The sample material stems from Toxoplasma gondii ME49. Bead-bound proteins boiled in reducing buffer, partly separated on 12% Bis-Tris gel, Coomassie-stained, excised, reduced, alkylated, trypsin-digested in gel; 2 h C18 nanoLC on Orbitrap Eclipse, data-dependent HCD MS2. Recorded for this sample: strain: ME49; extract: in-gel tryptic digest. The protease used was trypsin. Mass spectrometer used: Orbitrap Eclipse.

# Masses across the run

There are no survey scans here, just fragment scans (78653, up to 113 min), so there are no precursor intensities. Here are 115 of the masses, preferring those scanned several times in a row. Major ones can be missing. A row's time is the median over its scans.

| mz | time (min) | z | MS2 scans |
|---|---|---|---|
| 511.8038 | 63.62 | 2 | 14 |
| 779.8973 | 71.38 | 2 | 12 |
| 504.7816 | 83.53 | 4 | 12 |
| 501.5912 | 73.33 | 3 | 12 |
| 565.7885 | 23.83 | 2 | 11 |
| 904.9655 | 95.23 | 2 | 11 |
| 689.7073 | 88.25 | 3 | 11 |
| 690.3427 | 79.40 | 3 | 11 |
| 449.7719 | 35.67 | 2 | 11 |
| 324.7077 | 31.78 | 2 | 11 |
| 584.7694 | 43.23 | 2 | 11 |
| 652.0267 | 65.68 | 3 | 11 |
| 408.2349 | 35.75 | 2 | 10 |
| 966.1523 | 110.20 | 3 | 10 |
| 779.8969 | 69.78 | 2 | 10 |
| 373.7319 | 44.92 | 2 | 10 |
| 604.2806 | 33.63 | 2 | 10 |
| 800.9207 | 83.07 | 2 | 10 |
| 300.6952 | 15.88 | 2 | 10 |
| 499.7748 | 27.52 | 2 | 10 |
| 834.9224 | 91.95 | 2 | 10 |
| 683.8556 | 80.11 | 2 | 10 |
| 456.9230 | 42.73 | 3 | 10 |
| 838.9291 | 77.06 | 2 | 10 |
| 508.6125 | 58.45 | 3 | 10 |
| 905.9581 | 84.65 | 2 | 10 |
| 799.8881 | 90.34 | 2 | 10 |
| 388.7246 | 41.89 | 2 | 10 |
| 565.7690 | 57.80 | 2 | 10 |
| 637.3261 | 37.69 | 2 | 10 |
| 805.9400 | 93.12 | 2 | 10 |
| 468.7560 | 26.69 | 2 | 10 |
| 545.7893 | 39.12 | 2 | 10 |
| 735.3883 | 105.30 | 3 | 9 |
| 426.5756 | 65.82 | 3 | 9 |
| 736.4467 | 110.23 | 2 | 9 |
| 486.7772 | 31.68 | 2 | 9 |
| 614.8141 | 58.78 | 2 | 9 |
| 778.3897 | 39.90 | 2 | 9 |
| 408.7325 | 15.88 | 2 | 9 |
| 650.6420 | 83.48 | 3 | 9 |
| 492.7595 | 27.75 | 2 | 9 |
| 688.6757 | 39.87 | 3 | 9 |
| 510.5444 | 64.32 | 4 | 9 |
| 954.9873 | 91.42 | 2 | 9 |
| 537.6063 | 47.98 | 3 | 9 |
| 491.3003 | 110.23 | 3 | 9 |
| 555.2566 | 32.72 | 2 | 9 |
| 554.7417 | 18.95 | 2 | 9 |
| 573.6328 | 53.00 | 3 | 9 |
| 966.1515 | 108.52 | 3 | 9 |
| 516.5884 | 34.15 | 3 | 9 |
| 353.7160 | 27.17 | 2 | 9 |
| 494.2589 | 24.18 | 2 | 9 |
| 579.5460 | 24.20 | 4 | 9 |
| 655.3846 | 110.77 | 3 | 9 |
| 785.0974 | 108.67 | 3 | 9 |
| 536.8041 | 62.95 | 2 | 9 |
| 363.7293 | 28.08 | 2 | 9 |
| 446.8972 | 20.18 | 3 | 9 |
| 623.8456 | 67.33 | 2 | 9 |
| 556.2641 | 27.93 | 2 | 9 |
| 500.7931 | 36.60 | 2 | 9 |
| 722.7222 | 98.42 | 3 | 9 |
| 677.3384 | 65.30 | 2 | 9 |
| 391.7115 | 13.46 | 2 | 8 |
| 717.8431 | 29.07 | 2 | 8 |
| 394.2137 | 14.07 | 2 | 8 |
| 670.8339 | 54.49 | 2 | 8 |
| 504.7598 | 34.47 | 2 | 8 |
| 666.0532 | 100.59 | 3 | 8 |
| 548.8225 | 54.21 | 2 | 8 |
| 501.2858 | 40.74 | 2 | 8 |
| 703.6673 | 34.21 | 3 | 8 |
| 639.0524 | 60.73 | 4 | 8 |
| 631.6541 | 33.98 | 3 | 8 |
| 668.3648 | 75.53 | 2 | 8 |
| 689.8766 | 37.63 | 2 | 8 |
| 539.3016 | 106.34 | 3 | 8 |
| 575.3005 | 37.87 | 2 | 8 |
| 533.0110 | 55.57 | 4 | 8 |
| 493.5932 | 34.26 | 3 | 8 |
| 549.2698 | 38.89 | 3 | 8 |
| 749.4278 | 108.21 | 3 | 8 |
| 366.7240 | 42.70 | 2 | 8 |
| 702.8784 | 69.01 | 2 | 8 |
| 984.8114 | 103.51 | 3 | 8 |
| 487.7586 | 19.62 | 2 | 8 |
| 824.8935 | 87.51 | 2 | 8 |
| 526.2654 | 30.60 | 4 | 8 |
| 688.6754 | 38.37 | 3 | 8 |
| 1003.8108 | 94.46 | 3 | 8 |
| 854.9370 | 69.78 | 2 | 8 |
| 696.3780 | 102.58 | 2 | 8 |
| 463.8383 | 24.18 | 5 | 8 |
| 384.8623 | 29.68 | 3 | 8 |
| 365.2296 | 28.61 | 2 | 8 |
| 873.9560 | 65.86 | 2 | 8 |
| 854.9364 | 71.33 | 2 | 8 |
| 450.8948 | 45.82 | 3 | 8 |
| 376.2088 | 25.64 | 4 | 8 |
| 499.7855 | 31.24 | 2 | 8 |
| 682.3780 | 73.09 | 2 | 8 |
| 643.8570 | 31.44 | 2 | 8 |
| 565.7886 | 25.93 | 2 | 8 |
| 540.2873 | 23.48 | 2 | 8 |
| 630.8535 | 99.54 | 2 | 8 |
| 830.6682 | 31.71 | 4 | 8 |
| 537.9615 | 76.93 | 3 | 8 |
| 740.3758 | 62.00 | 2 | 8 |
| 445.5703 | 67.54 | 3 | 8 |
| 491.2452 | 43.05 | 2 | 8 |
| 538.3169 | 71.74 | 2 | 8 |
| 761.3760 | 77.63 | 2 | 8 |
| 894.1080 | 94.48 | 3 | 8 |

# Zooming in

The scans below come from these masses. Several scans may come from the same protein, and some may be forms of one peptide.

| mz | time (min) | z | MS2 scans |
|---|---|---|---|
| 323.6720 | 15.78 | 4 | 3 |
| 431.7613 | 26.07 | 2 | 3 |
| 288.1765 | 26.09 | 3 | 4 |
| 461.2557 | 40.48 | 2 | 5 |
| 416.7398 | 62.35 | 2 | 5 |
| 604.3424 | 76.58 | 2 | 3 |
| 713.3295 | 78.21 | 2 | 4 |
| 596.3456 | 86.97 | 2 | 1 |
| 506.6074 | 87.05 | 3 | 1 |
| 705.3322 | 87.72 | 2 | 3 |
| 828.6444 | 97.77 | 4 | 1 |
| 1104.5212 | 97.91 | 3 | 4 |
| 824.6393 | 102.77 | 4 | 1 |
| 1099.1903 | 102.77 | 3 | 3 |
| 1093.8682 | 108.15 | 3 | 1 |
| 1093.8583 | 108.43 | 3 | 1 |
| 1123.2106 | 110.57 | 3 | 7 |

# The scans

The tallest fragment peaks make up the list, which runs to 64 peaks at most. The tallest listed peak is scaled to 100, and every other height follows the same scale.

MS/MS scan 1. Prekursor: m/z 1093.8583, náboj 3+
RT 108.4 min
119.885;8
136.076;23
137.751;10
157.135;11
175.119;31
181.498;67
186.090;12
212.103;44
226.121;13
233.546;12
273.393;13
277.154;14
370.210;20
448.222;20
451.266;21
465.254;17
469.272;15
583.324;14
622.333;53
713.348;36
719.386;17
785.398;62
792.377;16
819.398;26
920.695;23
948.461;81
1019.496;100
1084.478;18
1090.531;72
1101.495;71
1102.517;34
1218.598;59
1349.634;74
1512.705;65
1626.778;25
Suggested sequence: LAGQVNSEMGNPNLGTALYMQAAYYGNYIR
Match confidence: 90%
Also possible: none in contention
Marked peaks: 175.119 [y1]; 451.266 [y3]; 622.333 [y5]; 785.398 [y6]; 948.461 [y7]; 1019.496 [y8]; 1090.531 [y9]; 1218.598 [y10]; 1349.634 [y11]; 1512.705 [y12]; 370.210 [b4]; 469.272 [b5]; 583.324 [b6]; 1101.495 [b11]; 1084.478 [b11-NH3]; 157.135 [a2]; 186.090 [GQ internal]; 212.103 [NP internal]; 277.154 [LY internal]; 448.222 [GNYI internal]; 136.076 [imm(Y)]

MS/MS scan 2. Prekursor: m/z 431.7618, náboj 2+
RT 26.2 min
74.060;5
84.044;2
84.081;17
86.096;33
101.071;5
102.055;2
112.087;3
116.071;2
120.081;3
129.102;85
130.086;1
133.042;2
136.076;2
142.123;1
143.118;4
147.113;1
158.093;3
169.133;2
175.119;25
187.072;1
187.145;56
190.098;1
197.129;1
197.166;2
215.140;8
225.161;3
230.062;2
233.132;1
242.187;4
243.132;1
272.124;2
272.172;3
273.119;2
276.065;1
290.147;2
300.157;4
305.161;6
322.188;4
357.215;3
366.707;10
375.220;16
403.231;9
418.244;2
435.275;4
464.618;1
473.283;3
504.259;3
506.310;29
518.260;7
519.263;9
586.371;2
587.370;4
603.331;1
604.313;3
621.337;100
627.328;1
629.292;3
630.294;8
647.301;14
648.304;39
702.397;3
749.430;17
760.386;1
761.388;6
Suggested sequence: LKDALFR
Match confidence: 99%
Also possible: none in contention
Marked peaks: 175.119 [y1]; 322.188 [y2]; 435.275 [y3]; 506.310 [y4]; 621.337 [y5]; 749.430 [y6]; 375.220 [y6++]; 242.187 [b2]; 357.215 [b3]; 158.093 [y1-NH3]; 305.161 [y2-NH3]; 418.244 [y3-NH3]; 603.331 [y5-H2O]; 604.313 [y5-NH3]; 366.707 [y6-NH3++]; 225.161 [b2-NH3]; 187.072 [DA internal]; 300.157 [DAL internal]; 84.081 [imm(K-NH3)]; 86.096 [imm(L/I)]; 112.087 [imm(R-NH3)]; 120.081 [imm(F)]
Another precursor seems to contribute: TLEDLDR (2+, m/z 431.22): 215.140 [b2]; 290.147 [y2]; 403.231 [y3]; 518.260 [y4]; 647.301 [y5]; 760.386 [y6]

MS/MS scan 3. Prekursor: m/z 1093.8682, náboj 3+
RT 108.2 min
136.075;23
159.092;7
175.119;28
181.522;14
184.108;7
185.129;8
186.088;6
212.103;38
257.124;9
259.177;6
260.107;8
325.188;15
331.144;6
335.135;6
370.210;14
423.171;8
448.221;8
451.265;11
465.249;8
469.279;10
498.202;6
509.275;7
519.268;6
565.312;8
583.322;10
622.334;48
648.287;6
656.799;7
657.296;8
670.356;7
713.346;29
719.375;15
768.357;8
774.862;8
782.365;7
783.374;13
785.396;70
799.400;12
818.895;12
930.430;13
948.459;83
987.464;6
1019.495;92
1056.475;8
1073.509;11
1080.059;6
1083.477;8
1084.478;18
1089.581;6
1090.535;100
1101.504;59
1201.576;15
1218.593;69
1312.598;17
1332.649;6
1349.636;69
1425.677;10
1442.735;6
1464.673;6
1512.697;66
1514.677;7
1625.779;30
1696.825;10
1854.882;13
Same precursor as scan 1 and at about the same time. Shared peaks include scan 1's y5, y6, y7, y8, y9, y10, y11 and y12.
Suggested sequence: LAGQVNSEMGNPNLGTALYMQAAYYGNYIR
Match confidence: 90%
Also possible: none in contention
Marked peaks: 175.119 [y1]; 451.265 [y3]; 565.312 [y4]; 622.334 [y5]; 785.396 [y6]; 948.459 [y7]; 1019.495 [y8]; 1090.535 [y9]; 1218.593 [y10]; 1349.636 [y11]; 1512.697 [y12]; 1625.779 [y13]; 1696.825 [y14]; 1854.882 [y16]; 185.129 [b2]; 370.210 [b4]; 469.279 [b5]; 583.322 [b6]; 670.356 [b7]; 799.400 [b8]; 930.430 [b9]; 987.464 [b10]; 1101.504 [b11]; 1312.598 [b13]; 1425.677 [b14]; 1073.509 [y9-NH3]; 1201.576 [y10-NH3]; 782.365 [b8-NH3]; 1083.477 [b11-H2O]; 1084.478 [b11-NH3]; 184.108 [NP-CO internal]; 186.088 [GQ internal]; 212.103 [NP internal]; 257.124 [AGQ internal]; 260.107 [MQ internal]; 325.188 [PNL internal]; 331.144 [MQA internal]; 335.135 [YGN internal]; 423.171 [YMQ internal]; 448.221 [GNYI internal]; 498.202 [YYGN internal]; 136.075 [imm(Y)]

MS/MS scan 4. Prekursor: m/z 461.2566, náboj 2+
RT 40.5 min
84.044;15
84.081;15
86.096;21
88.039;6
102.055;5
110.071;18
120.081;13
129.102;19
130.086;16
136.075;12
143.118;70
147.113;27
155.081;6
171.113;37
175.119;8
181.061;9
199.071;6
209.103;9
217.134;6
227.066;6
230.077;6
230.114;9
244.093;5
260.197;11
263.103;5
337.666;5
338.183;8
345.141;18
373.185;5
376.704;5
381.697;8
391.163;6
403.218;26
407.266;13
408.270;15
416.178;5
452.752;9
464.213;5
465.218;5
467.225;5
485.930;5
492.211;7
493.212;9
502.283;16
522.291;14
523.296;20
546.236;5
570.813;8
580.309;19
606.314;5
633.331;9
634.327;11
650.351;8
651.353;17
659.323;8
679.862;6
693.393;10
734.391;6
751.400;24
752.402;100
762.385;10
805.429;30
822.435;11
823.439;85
Suggested sequence: VATQDFLK
Match confidence: 99%
Also possible: none in contention
Marked peaks: 147.113 [y1]; 260.197 [y2]; 407.266 [y3]; 522.291 [y4]; 650.351 [y5]; 751.400 [y6]; 822.435 [y7]; 171.113 [b2]; 129.102 [y1-H2O]; 130.086 [y1-NH3]; 143.118 [a2]; 345.141 [TQD internal]; 391.163 [QDF internal]; 416.178 [ATQD internal]; 492.211 [TQDF internal]; 84.044 [imm(Q-NH3)]; 84.081 [imm(K-NH3)]; 86.096 [imm(L/I)]; 88.039 [imm(D)]; 120.081 [imm(F)]

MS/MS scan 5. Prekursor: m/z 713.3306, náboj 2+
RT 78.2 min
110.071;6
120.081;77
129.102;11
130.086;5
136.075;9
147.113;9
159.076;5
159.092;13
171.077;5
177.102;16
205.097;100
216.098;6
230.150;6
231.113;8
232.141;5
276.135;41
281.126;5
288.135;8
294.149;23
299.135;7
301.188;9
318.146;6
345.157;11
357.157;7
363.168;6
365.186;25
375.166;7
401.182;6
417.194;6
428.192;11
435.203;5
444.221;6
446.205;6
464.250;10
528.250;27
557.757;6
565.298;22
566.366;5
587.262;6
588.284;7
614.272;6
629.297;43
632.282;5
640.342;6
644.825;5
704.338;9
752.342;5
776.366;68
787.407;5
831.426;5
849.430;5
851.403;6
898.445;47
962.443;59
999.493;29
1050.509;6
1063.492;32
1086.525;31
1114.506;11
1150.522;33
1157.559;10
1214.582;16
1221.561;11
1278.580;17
Suggested sequence: FGASTWFTYAM(+15.99)K
Match confidence: 99%
Also possible: none in contention
Marked peaks: 147.113 [y1]; 294.149 [y2]; 365.186 [y3]; 528.250 [y4]; 629.297 [y5]; 776.366 [y6]; 962.443 [y7]; 1063.492 [y8]; 1150.522 [y9]; 1221.561 [y10]; 1278.580 [y11]; 205.097 [b2]; 276.135 [b3]; 363.168 [b4]; 129.102 [y1-H2O]; 130.086 [y1-NH3]; 230.150 [y2-CH4SO]; 301.188 [y3-CH4SO]; 464.250 [y4-CH4SO]; 565.298 [y5-CH4SO]; 898.445 [y7-CH4SO]; 999.493 [y8-CH4SO]; 1086.525 [y9-CH4SO]; 1157.559 [y10-CH4SO]; 1214.582 [y11-CH4SO]; 345.157 [b4-H2O]; 446.205 [b5-H2O]; 632.282 [b6-H2O]; 1114.506 [b10-H2O]; 177.102 [a2]; 159.076 [AS internal]; 216.098 [GAS internal]; 288.135 [TW internal]; 357.157 [STW-H2O internal]; 375.166 [STW internal]; 417.194 [TWF-H2O internal]; 435.203 [TWF internal]; 120.081 [imm(F)]; 136.075 [imm(Y)]; 159.092 [imm(W)]

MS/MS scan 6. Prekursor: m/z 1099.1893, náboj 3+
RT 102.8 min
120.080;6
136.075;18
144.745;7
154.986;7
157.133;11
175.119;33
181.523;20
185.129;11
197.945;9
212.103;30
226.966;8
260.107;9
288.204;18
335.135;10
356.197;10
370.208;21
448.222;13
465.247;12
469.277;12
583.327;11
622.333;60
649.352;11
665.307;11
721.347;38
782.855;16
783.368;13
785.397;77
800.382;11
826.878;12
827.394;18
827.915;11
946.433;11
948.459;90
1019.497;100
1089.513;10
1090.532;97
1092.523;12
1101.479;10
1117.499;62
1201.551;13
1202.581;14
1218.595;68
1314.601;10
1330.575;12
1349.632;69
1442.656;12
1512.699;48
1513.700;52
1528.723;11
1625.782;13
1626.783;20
Against scan 3, the neutral mass is about 15.96 Da heavier. Shared peaks include that scan's y6, y7, y8, y9, y10, y11, y12 and y13.
Suggested sequence: LAGQVNSEM(+15.99)GNPNLGTALYMQAAYYGNYIR
Match confidence: 99%
Also possible: none in contention
Marked peaks: 175.119 [y1]; 288.204 [y2]; 622.333 [y5]; 785.397 [y6]; 948.459 [y7]; 1019.497 [y8]; 1090.532 [y9]; 1218.595 [y10]; 1349.632 [y11]; 1512.699 [y12]; 1625.782 [y13]; 185.129 [b2]; 370.208 [b4]; 469.277 [b5]; 583.327 [b6]; 946.433 [b9]; 1117.499 [b11]; 157.133 [a2]; 212.103 [NP internal]; 260.107 [MQ internal]; 335.135 [YGN internal]; 356.197 [AGQV internal]; 448.222 [GNYI internal]; 136.075 [imm(Y)]; 1513.700 [y12 13C]; 1626.783 [y13 13C]

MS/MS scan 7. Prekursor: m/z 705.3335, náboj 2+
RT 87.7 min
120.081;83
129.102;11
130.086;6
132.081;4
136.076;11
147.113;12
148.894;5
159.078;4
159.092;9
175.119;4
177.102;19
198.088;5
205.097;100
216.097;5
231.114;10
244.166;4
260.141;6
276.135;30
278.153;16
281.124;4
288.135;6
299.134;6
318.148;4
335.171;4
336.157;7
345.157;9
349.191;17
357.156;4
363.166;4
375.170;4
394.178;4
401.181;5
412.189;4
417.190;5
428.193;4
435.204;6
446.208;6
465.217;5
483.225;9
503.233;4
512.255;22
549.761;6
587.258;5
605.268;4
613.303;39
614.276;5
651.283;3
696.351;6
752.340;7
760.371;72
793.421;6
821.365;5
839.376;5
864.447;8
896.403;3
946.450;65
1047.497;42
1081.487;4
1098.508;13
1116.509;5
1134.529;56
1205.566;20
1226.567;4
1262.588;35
Relative to scan 5, the neutral mass is about 15.99 Da lighter. Recurring here: that scan's b2, b3, b4 and y1. Moved by the same mass: that scan's y2 to 278.153, y3 to 349.191, y4 to 512.255, y5 to 613.303, y6 to 760.371.
Suggested sequence: FGASTWFTYAMK
Match confidence: 99%
Also possible: none in contention
Marked peaks: 147.113 [y1]; 278.153 [y2]; 349.191 [y3]; 512.255 [y4]; 613.303 [y5]; 760.371 [y6]; 946.450 [y7]; 1047.497 [y8]; 1134.529 [y9]; 1205.566 [y10]; 1262.588 [y11]; 205.097 [b2]; 276.135 [b3]; 363.166 [b4]; 129.102 [y1-H2O]; 130.086 [y1-NH3]; 260.141 [y2-H2O]; 465.217 [y7-NH3++]; 1116.509 [y9-H2O]; 345.157 [b4-H2O]; 446.208 [b5-H2O]; 177.102 [a2]; 335.171 [a4]; 159.078 [AS internal]; 198.088 [GAS-H2O internal]; 216.097 [GAS internal]; 288.135 [TW internal]; 318.148 [TYA-H2O internal]; 336.157 [TYA internal]; 394.178 [FTY-H2O internal]; 412.189 [FTY internal]; 417.190 [TWF-H2O internal]; 435.204 [TWF internal]; 483.225 [FTYA internal]; 120.081 [imm(F)]; 136.076 [imm(Y)]; 159.092 [imm(W)]

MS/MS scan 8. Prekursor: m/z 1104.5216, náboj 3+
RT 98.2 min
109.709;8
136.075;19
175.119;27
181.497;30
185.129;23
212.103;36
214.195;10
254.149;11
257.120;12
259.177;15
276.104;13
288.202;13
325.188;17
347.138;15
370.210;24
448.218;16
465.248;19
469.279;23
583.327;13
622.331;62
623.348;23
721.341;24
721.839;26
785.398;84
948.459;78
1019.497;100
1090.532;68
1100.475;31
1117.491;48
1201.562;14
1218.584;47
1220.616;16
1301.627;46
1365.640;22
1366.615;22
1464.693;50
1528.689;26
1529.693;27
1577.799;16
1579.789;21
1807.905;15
Relative to scan 6, this peptide measures about 16.00 Da heavier. Shared peaks include scan 6's y1, y2, y5, y6, y7, y8, y9 and y10. Moved by the same mass: that scan's y11 to 1365.640, y12 to 1528.689.
Suggested sequence: LAGQVNSEM(+15.99)GNPNLGTALYM(+15.99)QAAYYGNYIR
Match confidence: 99%
Also possible: none in contention
Marked peaks: 175.119 [y1]; 288.202 [y2]; 622.331 [y5]; 785.398 [y6]; 948.459 [y7]; 1019.497 [y8]; 1090.532 [y9]; 1218.584 [y10]; 1365.640 [y11]; 1528.689 [y12]; 185.129 [b2]; 370.210 [b4]; 469.279 [b5]; 583.327 [b6]; 1117.491 [b11]; 1201.562 [y10-NH3]; 1301.627 [y11-CH4SO]; 1464.693 [y12-CH4SO]; 1100.475 [b11-NH3]; 212.103 [NP internal]; 276.104 [M(+15.99)Q internal]; 325.188 [PNL internal]; 347.138 [M(+15.99)QA internal]; 448.218 [GNYI internal]; 136.075 [imm(Y)]; 1529.693 [y12 13C]

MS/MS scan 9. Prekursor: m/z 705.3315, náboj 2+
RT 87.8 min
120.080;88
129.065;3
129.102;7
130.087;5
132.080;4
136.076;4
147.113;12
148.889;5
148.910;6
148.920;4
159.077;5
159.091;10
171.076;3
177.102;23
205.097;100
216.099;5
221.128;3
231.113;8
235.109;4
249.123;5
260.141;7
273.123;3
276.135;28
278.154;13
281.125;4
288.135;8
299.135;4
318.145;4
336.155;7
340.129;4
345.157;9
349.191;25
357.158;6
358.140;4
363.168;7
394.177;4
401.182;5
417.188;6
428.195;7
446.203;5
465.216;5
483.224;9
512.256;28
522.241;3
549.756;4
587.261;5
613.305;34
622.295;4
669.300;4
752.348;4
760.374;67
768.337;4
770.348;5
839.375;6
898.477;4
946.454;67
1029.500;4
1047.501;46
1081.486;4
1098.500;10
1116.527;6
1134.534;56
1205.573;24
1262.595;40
Same precursor as scan 7 and at about the same time. Shared peaks include scan 7's y4, y5, y6, y7, y8, y9, y10 and y11.
Suggested sequence: FGASTWFTYAMK
Match confidence: 99%
Also possible: none in contention
Marked peaks: 147.113 [y1]; 278.154 [y2]; 349.191 [y3]; 512.256 [y4]; 613.305 [y5]; 760.374 [y6]; 946.454 [y7]; 1047.501 [y8]; 1134.534 [y9]; 1205.573 [y10]; 1262.595 [y11]; 205.097 [b2]; 276.135 [b3]; 363.168 [b4]; 129.102 [y1-H2O]; 130.087 [y1-NH3]; 465.216 [y7-NH3++]; 1029.500 [y8-H2O]; 1116.527 [y9-H2O]; 345.157 [b4-H2O]; 446.203 [b5-H2O]; 177.102 [a2]; 159.077 [AS internal]; 216.099 [GAS internal]; 221.128 [FT-CO internal]; 231.113 [FT-H2O internal]; 235.109 [YA internal]; 249.123 [FT internal]; 260.141 [TW-CO internal]; 288.135 [TW internal]; 318.145 [TYA-H2O internal]; 336.155 [TYA internal]; 483.224 [FTYA internal]; 522.241 [STWF internal]; 120.080 [imm(F)]; 136.076 [imm(Y)]; 159.091 [imm(W)]

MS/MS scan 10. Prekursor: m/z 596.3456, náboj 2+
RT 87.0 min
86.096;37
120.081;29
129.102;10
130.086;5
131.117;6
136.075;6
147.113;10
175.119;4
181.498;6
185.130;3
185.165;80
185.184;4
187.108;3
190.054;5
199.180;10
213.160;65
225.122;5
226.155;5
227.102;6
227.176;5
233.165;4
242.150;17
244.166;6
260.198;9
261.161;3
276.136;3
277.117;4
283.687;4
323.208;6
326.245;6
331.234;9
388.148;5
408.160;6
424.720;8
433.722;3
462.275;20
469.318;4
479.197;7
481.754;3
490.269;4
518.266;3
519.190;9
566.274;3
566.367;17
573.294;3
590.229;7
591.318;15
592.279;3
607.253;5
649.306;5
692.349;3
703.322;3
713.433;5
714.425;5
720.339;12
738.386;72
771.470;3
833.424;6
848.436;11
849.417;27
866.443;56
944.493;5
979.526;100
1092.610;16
Suggested sequence: VLLQFEMALK
Match confidence: 99%
Also possible: none in contention
Marked peaks: 147.113 [y1]; 260.198 [y2]; 331.234 [y3]; 462.275 [y4]; 591.318 [y5]; 738.386 [y6]; 866.443 [y7]; 433.722 [y7++]; 979.526 [y8]; 490.269 [y8++]; 1092.610 [y9]; 213.160 [b2]; 326.245 [b3]; 129.102 [y1-H2O]; 130.086 [y1-NH3]; 848.436 [y7-H2O]; 849.417 [y7-NH3]; 424.720 [y7-H2O++]; 481.754 [y8-NH3++]; 185.165 [a2]; 185.130 [AL internal]; 199.180 [LL-CO internal]; 227.176 [LL internal]; 242.150 [LQ internal]; 276.136 [QF internal]; 277.117 [FE internal]; 408.160 [FEM internal]; 479.197 [FEMA internal]; 86.096 [imm(L/I)]; 120.081 [imm(F)]

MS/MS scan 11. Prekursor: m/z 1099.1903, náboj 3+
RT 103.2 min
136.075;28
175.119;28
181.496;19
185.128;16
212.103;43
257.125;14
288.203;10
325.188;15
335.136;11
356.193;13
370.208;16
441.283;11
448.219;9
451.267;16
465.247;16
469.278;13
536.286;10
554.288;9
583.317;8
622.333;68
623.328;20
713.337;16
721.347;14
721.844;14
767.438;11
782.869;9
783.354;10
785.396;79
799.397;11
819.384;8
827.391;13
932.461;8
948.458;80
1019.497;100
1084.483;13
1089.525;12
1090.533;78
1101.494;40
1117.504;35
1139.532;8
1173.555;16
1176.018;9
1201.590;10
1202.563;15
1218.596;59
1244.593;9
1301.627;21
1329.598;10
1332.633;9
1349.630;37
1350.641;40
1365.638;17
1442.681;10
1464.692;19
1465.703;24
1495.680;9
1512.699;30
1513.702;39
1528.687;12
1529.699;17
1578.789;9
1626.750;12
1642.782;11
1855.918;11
The same precursor as scan 6 and at about the same time. The peaks in common include scan 6's y5, y6, y7, y8, y9, y10, y11 and y12.
Suggested sequence: LAGQVNSEM(+15.99)GNPNLGTALYMQAAYYGNYIR
Match confidence: 95%
Also possible: none in contention
Marked peaks: 175.119 [y1]; 288.203 [y2]; 451.267 [y3]; 622.333 [y5]; 785.396 [y6]; 948.458 [y7]; 1019.497 [y8]; 1090.533 [y9]; 1218.596 [y10]; 1349.630 [y11]; 1512.699 [y12]; 185.128 [b2]; 370.208 [b4]; 469.278 [b5]; 583.317 [b6]; 799.397 [b8]; 1117.504 [b11]; 1495.680 [y12-NH3]; 441.283 [a5]; 212.103 [NP internal]; 257.125 [AGQ internal]; 325.188 [PNL internal]; 335.136 [YGN internal]; 356.193 [AGQV internal]; 448.219 [GNYI internal]; 136.075 [imm(Y)]; 1350.641 [y11 13C]; 1513.702 [y12 13C]

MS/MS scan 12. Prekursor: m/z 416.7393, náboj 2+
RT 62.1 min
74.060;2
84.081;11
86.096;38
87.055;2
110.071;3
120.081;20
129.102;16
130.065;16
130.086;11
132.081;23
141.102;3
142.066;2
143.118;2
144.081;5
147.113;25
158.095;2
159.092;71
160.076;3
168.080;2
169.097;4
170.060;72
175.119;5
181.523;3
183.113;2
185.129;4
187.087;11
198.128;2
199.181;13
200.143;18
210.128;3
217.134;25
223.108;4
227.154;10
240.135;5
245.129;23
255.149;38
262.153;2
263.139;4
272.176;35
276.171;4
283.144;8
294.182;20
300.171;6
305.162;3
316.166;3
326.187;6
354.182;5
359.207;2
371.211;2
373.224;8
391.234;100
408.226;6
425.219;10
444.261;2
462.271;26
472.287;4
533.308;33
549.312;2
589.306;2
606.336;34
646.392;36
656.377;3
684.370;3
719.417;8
Suggested sequence: WLAAPFK
Match confidence: 99%
Also possible: none in contention
Marked peaks: 147.113 [y1]; 294.182 [y2]; 391.234 [y3]; 462.271 [y4]; 533.308 [y5]; 646.392 [y6]; 300.171 [b2]; 371.211 [b3]; 129.102 [y1-H2O]; 130.086 [y1-NH3]; 276.171 [y2-H2O]; 373.224 [y3-H2O]; 444.261 [y4-H2O]; 272.176 [a2]; 408.226 [precursor-NH3++]; 141.102 [AP-CO internal]; 169.097 [AP internal]; 185.129 [LA internal]; 217.134 [PF-CO internal]; 240.135 [AAP internal]; 245.129 [PF internal]; 316.166 [APF internal]; 84.081 [imm(K-NH3)]; 86.096 [imm(L/I)]; 120.081 [imm(F)]; 159.092 [imm(W)]

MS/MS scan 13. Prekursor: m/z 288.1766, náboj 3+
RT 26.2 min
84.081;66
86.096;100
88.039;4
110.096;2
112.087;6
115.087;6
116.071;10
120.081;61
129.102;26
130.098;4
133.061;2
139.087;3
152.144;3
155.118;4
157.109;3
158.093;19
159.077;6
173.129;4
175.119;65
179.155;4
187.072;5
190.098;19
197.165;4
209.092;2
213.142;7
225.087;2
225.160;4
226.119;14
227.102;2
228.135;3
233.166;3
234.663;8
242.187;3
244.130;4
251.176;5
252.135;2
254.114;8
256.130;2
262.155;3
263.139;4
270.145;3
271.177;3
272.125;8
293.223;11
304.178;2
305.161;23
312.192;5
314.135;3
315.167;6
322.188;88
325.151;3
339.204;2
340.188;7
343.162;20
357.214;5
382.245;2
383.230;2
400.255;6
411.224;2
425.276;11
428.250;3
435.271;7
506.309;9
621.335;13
The same neutral mass as scan 2, in a different charge state and at about the same time. Recurring here: that scan's b2, b3, y1, y2, y3, y4 and y5.
Suggested sequence: LKDALFR
Match confidence: 98%
Also possible: none in contention
Marked peaks: 175.119 [y1]; 322.188 [y2]; 435.271 [y3]; 506.309 [y4]; 621.335 [y5]; 242.187 [b2]; 357.214 [b3]; 428.250 [b4]; 157.109 [y1-H2O]; 158.093 [y1-NH3]; 304.178 [y2-H2O]; 305.161 [y2-NH3]; 225.160 [b2-NH3]; 339.204 [b3-H2O]; 340.188 [b3-NH3]; 411.224 [b4-NH3]; 400.255 [a4]; 159.077 [DA-CO internal]; 187.072 [DA internal]; 244.130 [KD internal]; 315.167 [KDA internal]; 84.081 [imm(K-NH3)]; 86.096 [imm(L/I)]; 88.039 [imm(D)]; 112.087 [imm(R-NH3)]; 120.081 [imm(F)]

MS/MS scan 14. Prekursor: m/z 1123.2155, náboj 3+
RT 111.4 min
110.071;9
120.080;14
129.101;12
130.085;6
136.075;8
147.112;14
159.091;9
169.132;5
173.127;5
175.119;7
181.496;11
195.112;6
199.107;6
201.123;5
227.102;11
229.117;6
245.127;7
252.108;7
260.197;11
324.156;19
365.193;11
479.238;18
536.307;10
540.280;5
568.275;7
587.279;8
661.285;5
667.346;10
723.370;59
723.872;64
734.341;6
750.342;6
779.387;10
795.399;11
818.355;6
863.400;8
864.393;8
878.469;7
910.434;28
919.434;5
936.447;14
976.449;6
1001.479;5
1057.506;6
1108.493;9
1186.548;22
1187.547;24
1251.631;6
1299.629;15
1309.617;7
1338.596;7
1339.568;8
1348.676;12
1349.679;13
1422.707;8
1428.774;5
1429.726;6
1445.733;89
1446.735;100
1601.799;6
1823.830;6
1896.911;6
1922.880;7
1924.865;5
Suggested sequence: NLHNPSSWGDTELDSLGVPPEPFVQDFEIK
Match confidence: 90%
Also possible: none in contention
Marked peaks: 147.112 [y1]; 260.197 [y2]; 536.307 [y4]; 779.387 [y6]; 878.469 [y7]; 1251.631 [y10]; 1348.676 [y11]; 1445.733 [y12]; 723.370 [y12++]; 1601.799 [y14]; 1309.617 [y23++]; 365.193 [b3]; 479.238 [b4]; 750.342 [b7]; 936.447 [b8]; 1108.493 [b10]; 1338.596 [b12]; 1823.830 [b17]; 1922.880 [b18]; 129.101 [y1-H2O]; 130.085 [y1-NH3]; 661.285 [b12-NH3++]; 818.355 [b15-H2O++]; 1001.479 [b19-H2O++]; 173.127 [SL-CO internal]; 195.112 [PP internal]; 199.107 [PE-CO internal]; 201.123 [SL internal]; 227.102 [PE internal]; 229.117 [LD internal]; 245.127 [PF internal]; 252.108 [HN internal]; 324.156 [PPE internal]; 568.275 [PPEPF internal]; 587.279 [PFVQD internal]; 667.346 [PPEPFV internal]; 110.071 [imm(H)]; 120.080 [imm(F)]; 159.091 [imm(W)]; 723.872 [y12++ 13C]; 1349.679 [y11 13C]; 1446.735 [y12 13C]

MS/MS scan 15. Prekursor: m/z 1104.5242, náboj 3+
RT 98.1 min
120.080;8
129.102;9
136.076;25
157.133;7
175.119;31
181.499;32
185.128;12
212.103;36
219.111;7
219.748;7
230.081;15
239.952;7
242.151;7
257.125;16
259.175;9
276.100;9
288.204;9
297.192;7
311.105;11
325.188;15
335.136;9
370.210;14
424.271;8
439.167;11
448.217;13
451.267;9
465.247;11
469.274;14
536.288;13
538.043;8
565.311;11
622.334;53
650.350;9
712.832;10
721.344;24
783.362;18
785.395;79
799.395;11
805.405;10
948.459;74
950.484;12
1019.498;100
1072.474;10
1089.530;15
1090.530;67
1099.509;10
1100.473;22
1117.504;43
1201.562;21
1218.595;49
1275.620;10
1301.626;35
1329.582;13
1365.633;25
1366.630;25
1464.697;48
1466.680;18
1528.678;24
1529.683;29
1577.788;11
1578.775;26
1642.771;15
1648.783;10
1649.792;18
The same precursor as scan 8 and at about the same time. The peaks in common include that scan's y5, y6, y7, y8, y9, y10, y11 and y12.
Suggested sequence: LAGQVNSEM(+15.99)GNPNLGTALYM(+15.99)QAAYYGNYIR
Match confidence: 99%
Also possible: none in contention
Marked peaks: 175.119 [y1]; 288.204 [y2]; 451.267 [y3]; 565.311 [y4]; 622.334 [y5]; 785.395 [y6]; 948.459 [y7]; 1019.498 [y8]; 1090.530 [y9]; 1218.595 [y10]; 1365.633 [y11]; 1528.678 [y12]; 185.128 [b2]; 242.151 [b3]; 370.210 [b4]; 469.274 [b5]; 799.395 [b8]; 1117.504 [b11]; 1201.562 [y10-NH3]; 1301.626 [y11-CH4SO]; 1464.697 [y12-CH4SO]; 1577.788 [y13-CH4SO]; 1089.530 [y19-NH3++]; 1100.473 [b11-NH3]; 157.133 [a2]; 212.103 [NP internal]; 257.125 [AGQ internal]; 276.100 [M(+15.99)Q internal]; 311.105 [YM(+15.99) internal]; 325.188 [PNL internal]; 335.136 [YGN internal]; 439.167 [YM(+15.99)Q internal]; 448.217 [GNYI internal]; 136.076 [imm(Y)]; 1366.630 [y11 13C]; 1529.683 [y12 13C]

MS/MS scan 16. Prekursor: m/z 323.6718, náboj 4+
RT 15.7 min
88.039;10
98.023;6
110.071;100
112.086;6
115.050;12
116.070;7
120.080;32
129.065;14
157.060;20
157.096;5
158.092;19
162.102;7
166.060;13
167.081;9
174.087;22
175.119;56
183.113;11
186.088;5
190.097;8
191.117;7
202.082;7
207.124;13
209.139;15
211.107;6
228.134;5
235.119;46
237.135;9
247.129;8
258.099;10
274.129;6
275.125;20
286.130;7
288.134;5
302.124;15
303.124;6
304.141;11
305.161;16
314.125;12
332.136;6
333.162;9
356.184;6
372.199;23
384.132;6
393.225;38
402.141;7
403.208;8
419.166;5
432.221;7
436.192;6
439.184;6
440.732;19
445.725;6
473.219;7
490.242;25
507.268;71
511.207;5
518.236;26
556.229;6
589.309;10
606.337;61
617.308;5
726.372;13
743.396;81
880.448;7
Suggested sequence: LNSPHHVNAFR
Match confidence: 99%
Also possible: none in contention
Marked peaks: 175.119 [y1]; 393.225 [y3]; 507.268 [y4]; 606.337 [y5]; 743.396 [y6]; 372.199 [y6++]; 880.448 [y7]; 440.732 [y7++]; 228.134 [b2]; 158.092 [y1-NH3]; 305.161 [y2-NH3]; 490.242 [y4-NH3]; 589.309 [y5-NH3]; 726.372 [y6-NH3]; 432.221 [y7-NH3++]; 211.107 [b2-NH3]; 174.087 [NS-CO internal]; 186.088 [NA internal]; 202.082 [NS internal]; 207.124 [PH-CO internal]; 209.139 [HV-CO internal]; 235.119 [PH internal]; 237.135 [HV internal]; 247.129 [HH-CO internal]; 275.125 [HH internal]; 436.192 [NSPH internal]; 110.071 [imm(H)]; 112.086 [imm(R-NH3)]; 120.080 [imm(F)]

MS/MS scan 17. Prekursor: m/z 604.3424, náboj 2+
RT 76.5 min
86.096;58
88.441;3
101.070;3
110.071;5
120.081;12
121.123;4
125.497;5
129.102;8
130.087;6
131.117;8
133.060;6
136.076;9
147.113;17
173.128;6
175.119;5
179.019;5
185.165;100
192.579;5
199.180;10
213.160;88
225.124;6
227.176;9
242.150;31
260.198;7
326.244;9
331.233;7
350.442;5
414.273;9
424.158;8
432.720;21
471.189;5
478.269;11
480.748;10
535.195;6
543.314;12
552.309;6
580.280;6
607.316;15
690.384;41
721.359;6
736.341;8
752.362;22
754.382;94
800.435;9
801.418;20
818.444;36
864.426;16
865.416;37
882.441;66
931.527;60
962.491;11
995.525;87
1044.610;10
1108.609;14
Compared with scan 10, this peptide measures about 15.99 Da heavier. Recurring here: scan 10's b2, b3, y1, y2 and y3. Shifted by that mass: that scan's y4 to 478.269, y5 to 607.316, y6 to 754.382, y7 to 882.441, y8 to 995.525.
Suggested sequence: VLLQFEM(+15.99)ALK
Match confidence: 99%
Also possible: none in contention
Marked peaks: 147.113 [y1]; 260.198 [y2]; 331.233 [y3]; 478.269 [y4]; 607.316 [y5]; 754.382 [y6]; 882.441 [y7]; 995.525 [y8]; 1108.609 [y9]; 213.160 [b2]; 326.244 [b3]; 129.102 [y1-H2O]; 130.087 [y1-NH3]; 414.273 [y4-CH4SO]; 543.314 [y5-CH4SO]; 690.384 [y6-CH4SO]; 818.444 [y7-CH4SO]; 864.426 [y7-H2O]; 865.416 [y7-NH3]; 432.720 [y7-H2O++]; 931.527 [y8-CH4SO]; 1044.610 [y9-CH4SO]; 185.165 [a2]; 199.180 [LL-CO internal]; 227.176 [LL internal]; 242.150 [LQ internal]; 424.158 [FEM(+15.99) internal]; 86.096 [imm(L/I)]; 101.070 [imm(Q)]; 120.081 [imm(F)]

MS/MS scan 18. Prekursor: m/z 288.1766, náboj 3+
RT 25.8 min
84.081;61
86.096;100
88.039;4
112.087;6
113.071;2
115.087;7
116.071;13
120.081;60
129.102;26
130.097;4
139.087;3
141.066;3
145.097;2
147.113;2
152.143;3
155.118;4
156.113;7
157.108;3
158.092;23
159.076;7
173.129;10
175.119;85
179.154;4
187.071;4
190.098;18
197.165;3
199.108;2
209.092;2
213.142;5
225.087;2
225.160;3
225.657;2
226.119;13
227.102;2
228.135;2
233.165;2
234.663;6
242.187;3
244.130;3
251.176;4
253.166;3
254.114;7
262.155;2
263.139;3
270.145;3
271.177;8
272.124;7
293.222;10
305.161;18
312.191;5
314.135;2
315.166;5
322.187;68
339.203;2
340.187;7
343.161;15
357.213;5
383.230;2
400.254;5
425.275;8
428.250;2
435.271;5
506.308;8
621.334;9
Same precursor as scan 13 and at about the same time. Shared peaks include that scan's b2, b3, b4, y1, y2, y3, y4 and y5.
Suggested sequence: LKDALFR
Match confidence: 98%
Also possible: none in contention
Marked peaks: 175.119 [y1]; 322.187 [y2]; 435.271 [y3]; 506.308 [y4]; 621.334 [y5]; 242.187 [b2]; 357.213 [b3]; 428.250 [b4]; 157.108 [y1-H2O]; 158.092 [y1-NH3]; 305.161 [y2-NH3]; 225.160 [b2-NH3]; 339.203 [b3-H2O]; 340.187 [b3-NH3]; 400.254 [a4]; 159.076 [DA-CO internal]; 187.071 [DA internal]; 244.130 [KD internal]; 315.166 [KDA internal]; 84.081 [imm(K-NH3)]; 86.096 [imm(L/I)]; 88.039 [imm(D)]; 112.087 [imm(R-NH3)]; 120.081 [imm(F)]

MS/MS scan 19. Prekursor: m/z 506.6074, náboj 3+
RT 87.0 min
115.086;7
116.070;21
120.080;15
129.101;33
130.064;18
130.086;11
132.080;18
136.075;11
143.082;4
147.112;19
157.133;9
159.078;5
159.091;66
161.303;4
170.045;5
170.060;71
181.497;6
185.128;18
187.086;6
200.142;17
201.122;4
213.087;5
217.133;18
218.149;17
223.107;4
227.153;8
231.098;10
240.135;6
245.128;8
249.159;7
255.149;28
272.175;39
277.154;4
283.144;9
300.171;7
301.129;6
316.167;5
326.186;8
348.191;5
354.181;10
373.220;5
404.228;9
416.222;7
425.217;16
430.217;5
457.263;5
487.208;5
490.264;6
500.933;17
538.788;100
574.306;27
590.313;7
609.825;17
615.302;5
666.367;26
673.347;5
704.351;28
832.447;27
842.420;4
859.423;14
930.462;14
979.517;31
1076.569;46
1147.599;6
Compared with scan 12, the neutral mass is about 685.34 Da heavier. The peaks in common include scan 12's b2 and y1. Moved by the same mass: scan 12's y2 to 979.517 (y7 here), y3 to 1076.569 (y8 here), y4 to 1147.599 (y9 here).
Suggested sequence: WLAAPFKNWWAK
Match confidence: 99%
Also possible: none in contention
Marked peaks: 147.112 [y1]; 218.149 [y2]; 404.228 [y3]; 590.313 [y4]; 704.351 [y5]; 832.447 [y6]; 979.517 [y7]; 490.264 [y7++]; 1076.569 [y8]; 538.788 [y8++]; 1147.599 [y9]; 574.306 [y9++]; 609.825 [y10++]; 666.367 [y11++]; 300.171 [b2]; 129.101 [y1-H2O]; 130.086 [y1-NH3]; 201.122 [y2-NH3]; 272.175 [a2]; 500.933 [precursor-NH3+++]; 115.086 [AA-CO internal]; 143.082 [AA internal]; 157.133 [LA-CO internal]; 185.128 [LA internal]; 217.133 [PF-CO internal]; 240.135 [AAP internal]; 245.128 [PF internal]; 301.129 [NW internal]; 316.167 [APF internal]; 487.208 [NWW internal]; 615.302 [KNWW internal]; 673.347 [PFKNW internal]; 859.423 [PFKNWW internal]; 120.080 [imm(F)]; 159.091 [imm(W)]

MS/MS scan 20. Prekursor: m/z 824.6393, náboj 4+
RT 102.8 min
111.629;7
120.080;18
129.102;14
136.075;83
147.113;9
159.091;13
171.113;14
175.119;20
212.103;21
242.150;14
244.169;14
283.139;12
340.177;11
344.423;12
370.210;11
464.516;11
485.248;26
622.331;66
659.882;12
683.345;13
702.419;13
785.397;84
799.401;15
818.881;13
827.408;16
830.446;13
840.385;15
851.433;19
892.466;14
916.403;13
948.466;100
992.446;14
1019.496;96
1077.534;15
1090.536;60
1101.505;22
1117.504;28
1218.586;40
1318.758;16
The same neutral mass as scan 6, at another charge and at about the same time. A modification may sit on another residue here, which would move the fragments between the two sites. Recurring here: that scan's b4, y1, y5, y6, y7, y8, y9 and y10.
Suggested sequence: LAGQVNSEMGNPNLGTALYM(+15.99)QAAYYGNYIR
Match confidence: 55%
Also possible: LAGQVNSEM(+15.99)GNPNLGTALYMQAAYYGNYIR (30%)
Marked peaks under the best match: 175.119 [y1]; 622.331 [y5]; 785.397 [y6]; 948.466 [y7]; 1019.496 [y8]; 1090.536 [y9]; 1218.586 [y10]; 242.150 [b3]; 370.210 [b4]; 799.401 [b8]; 1101.505 [b11]; 171.113 [LG internal]; 212.103 [NP internal]; 136.075 [imm(Y)]

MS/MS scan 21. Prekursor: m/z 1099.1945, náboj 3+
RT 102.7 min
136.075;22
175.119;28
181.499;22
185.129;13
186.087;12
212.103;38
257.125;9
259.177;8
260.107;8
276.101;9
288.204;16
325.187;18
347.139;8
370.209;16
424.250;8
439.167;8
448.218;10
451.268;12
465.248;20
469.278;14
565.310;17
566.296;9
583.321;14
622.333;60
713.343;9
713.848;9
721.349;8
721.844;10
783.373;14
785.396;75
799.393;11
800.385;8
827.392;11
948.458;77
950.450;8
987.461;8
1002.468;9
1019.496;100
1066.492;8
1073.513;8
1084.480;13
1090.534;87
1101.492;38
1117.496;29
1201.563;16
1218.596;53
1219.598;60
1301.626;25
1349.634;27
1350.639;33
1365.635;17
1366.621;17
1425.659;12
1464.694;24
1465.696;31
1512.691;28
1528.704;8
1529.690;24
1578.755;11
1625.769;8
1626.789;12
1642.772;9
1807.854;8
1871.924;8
The same precursor as scan 11. The peaks in common include that scan's y5, y6, y7, y8, y9, y10, y11 and y12.
Suggested sequence: LAGQVNSEM(+15.99)GNPNLGTALYMQAAYYGNYIR
Match confidence: 80%
Also possible: LAGQVNSEMGNPNLGTALYM(+15.99)QAAYYGNYIR (20%)
Marked peaks under the best match: 175.119 [y1]; 288.204 [y2]; 451.268 [y3]; 565.310 [y4]; 622.333 [y5]; 785.396 [y6]; 948.458 [y7]; 1019.496 [y8]; 1090.534 [y9]; 1218.596 [y10]; 1349.634 [y11]; 1512.691 [y12]; 1625.769 [y13]; 185.129 [b2]; 370.209 [b4]; 469.278 [b5]; 583.321 [b6]; 799.393 [b8]; 1117.496 [b11]; 1002.468 [y8-NH3]; 1073.513 [y9-NH3]; 1201.563 [y10-NH3]; 566.296 [b6-NH3]; 186.087 [GQ internal]; 212.103 [NP internal]; 257.125 [AGQ internal]; 260.107 [MQ internal]; 325.187 [PNL internal]; 448.218 [GNYI internal]; 136.075 [imm(Y)]; 1219.598 [y10 13C]; 1350.639 [y11 13C]

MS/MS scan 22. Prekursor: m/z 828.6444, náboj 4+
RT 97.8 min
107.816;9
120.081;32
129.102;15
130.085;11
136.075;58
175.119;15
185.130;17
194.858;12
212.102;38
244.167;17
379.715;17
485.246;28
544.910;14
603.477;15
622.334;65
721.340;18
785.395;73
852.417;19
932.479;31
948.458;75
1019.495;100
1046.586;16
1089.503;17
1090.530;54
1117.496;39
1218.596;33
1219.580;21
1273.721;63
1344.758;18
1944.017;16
The same neutral mass as scan 15, at another charge and at about the same time. The peaks in common include that scan's b11, y1, y5, y6, y7, y8, y9 and y10.
Suggested sequence: LAGQVNSEM(+15.99)GNPNLGTALYM(+15.99)QAAYYGNYIR
Match confidence: 90%
Also possible: none in contention
Marked peaks: 175.119 [y1]; 622.334 [y5]; 785.395 [y6]; 948.458 [y7]; 1019.495 [y8]; 1090.530 [y9]; 1218.596 [y10]; 185.130 [b2]; 1117.496 [b11]; 1089.503 [a11]; 212.102 [NP internal]; 136.075 [imm(Y)]

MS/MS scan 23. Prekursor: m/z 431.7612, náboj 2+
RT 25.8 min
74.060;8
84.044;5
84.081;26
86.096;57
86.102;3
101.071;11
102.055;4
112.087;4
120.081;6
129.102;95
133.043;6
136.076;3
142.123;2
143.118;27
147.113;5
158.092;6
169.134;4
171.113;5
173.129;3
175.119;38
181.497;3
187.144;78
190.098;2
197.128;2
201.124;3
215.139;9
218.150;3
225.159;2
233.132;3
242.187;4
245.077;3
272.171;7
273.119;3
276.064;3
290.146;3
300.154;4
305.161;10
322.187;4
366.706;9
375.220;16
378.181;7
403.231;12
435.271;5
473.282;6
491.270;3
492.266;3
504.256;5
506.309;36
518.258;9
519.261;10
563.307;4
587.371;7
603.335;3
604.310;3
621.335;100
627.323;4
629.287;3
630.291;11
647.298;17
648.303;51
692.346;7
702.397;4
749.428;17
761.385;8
The same neutral mass as scan 13, in a different charge state and at about the same time. Shared peaks include that scan's b2, y1, y2, y3, y4 and y5.
Suggested sequence: LKDALFR
Match confidence: 99%
Also possible: none in contention
Marked peaks: 175.119 [y1]; 322.187 [y2]; 435.271 [y3]; 506.309 [y4]; 621.335 [y5]; 749.428 [y6]; 375.220 [y6++]; 242.187 [b2]; 158.092 [y1-NH3]; 305.161 [y2-NH3]; 604.310 [y5-NH3]; 366.706 [y6-NH3++]; 225.159 [b2-NH3]; 300.154 [DAL internal]; 84.081 [imm(K-NH3)]; 86.096 [imm(L/I)]; 112.087 [imm(R-NH3)]; 120.081 [imm(F)]

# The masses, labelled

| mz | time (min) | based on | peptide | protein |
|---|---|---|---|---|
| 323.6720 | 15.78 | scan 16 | LNSPHHVNAFR | RON2 |
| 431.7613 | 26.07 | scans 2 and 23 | LKDALFR | RON2 |
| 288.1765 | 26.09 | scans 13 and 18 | LKDALFR | RON2 |
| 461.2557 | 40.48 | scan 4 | VATQDFLK | RON2 |
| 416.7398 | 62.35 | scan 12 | WLAAPFK | RON2 |
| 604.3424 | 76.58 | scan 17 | VLLQFEM(+15.99)ALK | RON2 |
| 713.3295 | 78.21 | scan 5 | FGASTWFTYAM(+15.99)K | RON2 |
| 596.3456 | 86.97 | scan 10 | VLLQFEMALK | RON2 |
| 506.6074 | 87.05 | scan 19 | WLAAPFKNWWAK | RON2 |
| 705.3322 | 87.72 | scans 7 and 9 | FGASTWFTYAMK | RON2 |
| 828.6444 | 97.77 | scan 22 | LAGQVNSEM(+15.99)GNPNLGTALYM(+15.99)QAAYYGNYIR | RON2 |
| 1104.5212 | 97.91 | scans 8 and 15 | LAGQVNSEM(+15.99)GNPNLGTALYM(+15.99)QAAYYGNYIR | RON2 |
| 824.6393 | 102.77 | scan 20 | LAGQVNSEMGNPNLGTALYM(+15.99)QAAYYGNYIR (site uncertain) | RON2 |
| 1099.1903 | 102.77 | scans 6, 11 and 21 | LAGQVNSEM(+15.99)GNPNLGTALYMQAAYYGNYIR | RON2 |
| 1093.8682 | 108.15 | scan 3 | LAGQVNSEMGNPNLGTALYMQAAYYGNYIR | RON2 |
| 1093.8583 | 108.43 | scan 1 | LAGQVNSEMGNPNLGTALYMQAAYYGNYIR | RON2 |
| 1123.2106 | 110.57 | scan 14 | NLHNPSSWGDTELDSLGVPPEPFVQDFEIK | RON2 |

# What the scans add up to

- Scans 1, 2, 3, 4, 5, 6, 7, 8, 9, 10, 11, 12, 13, 14, 15, 16, 17, 18, 19, 20, 21, 22 and 23: 9 peptides of Rhoptry neck protein 2 (RON2, B6KV60). These scans cover residues 1186-1196, 1223-1264, 1338-1345, 1375-1384, 1393-1404, 1408-1414 and 1435-1464 of its 1479 residues.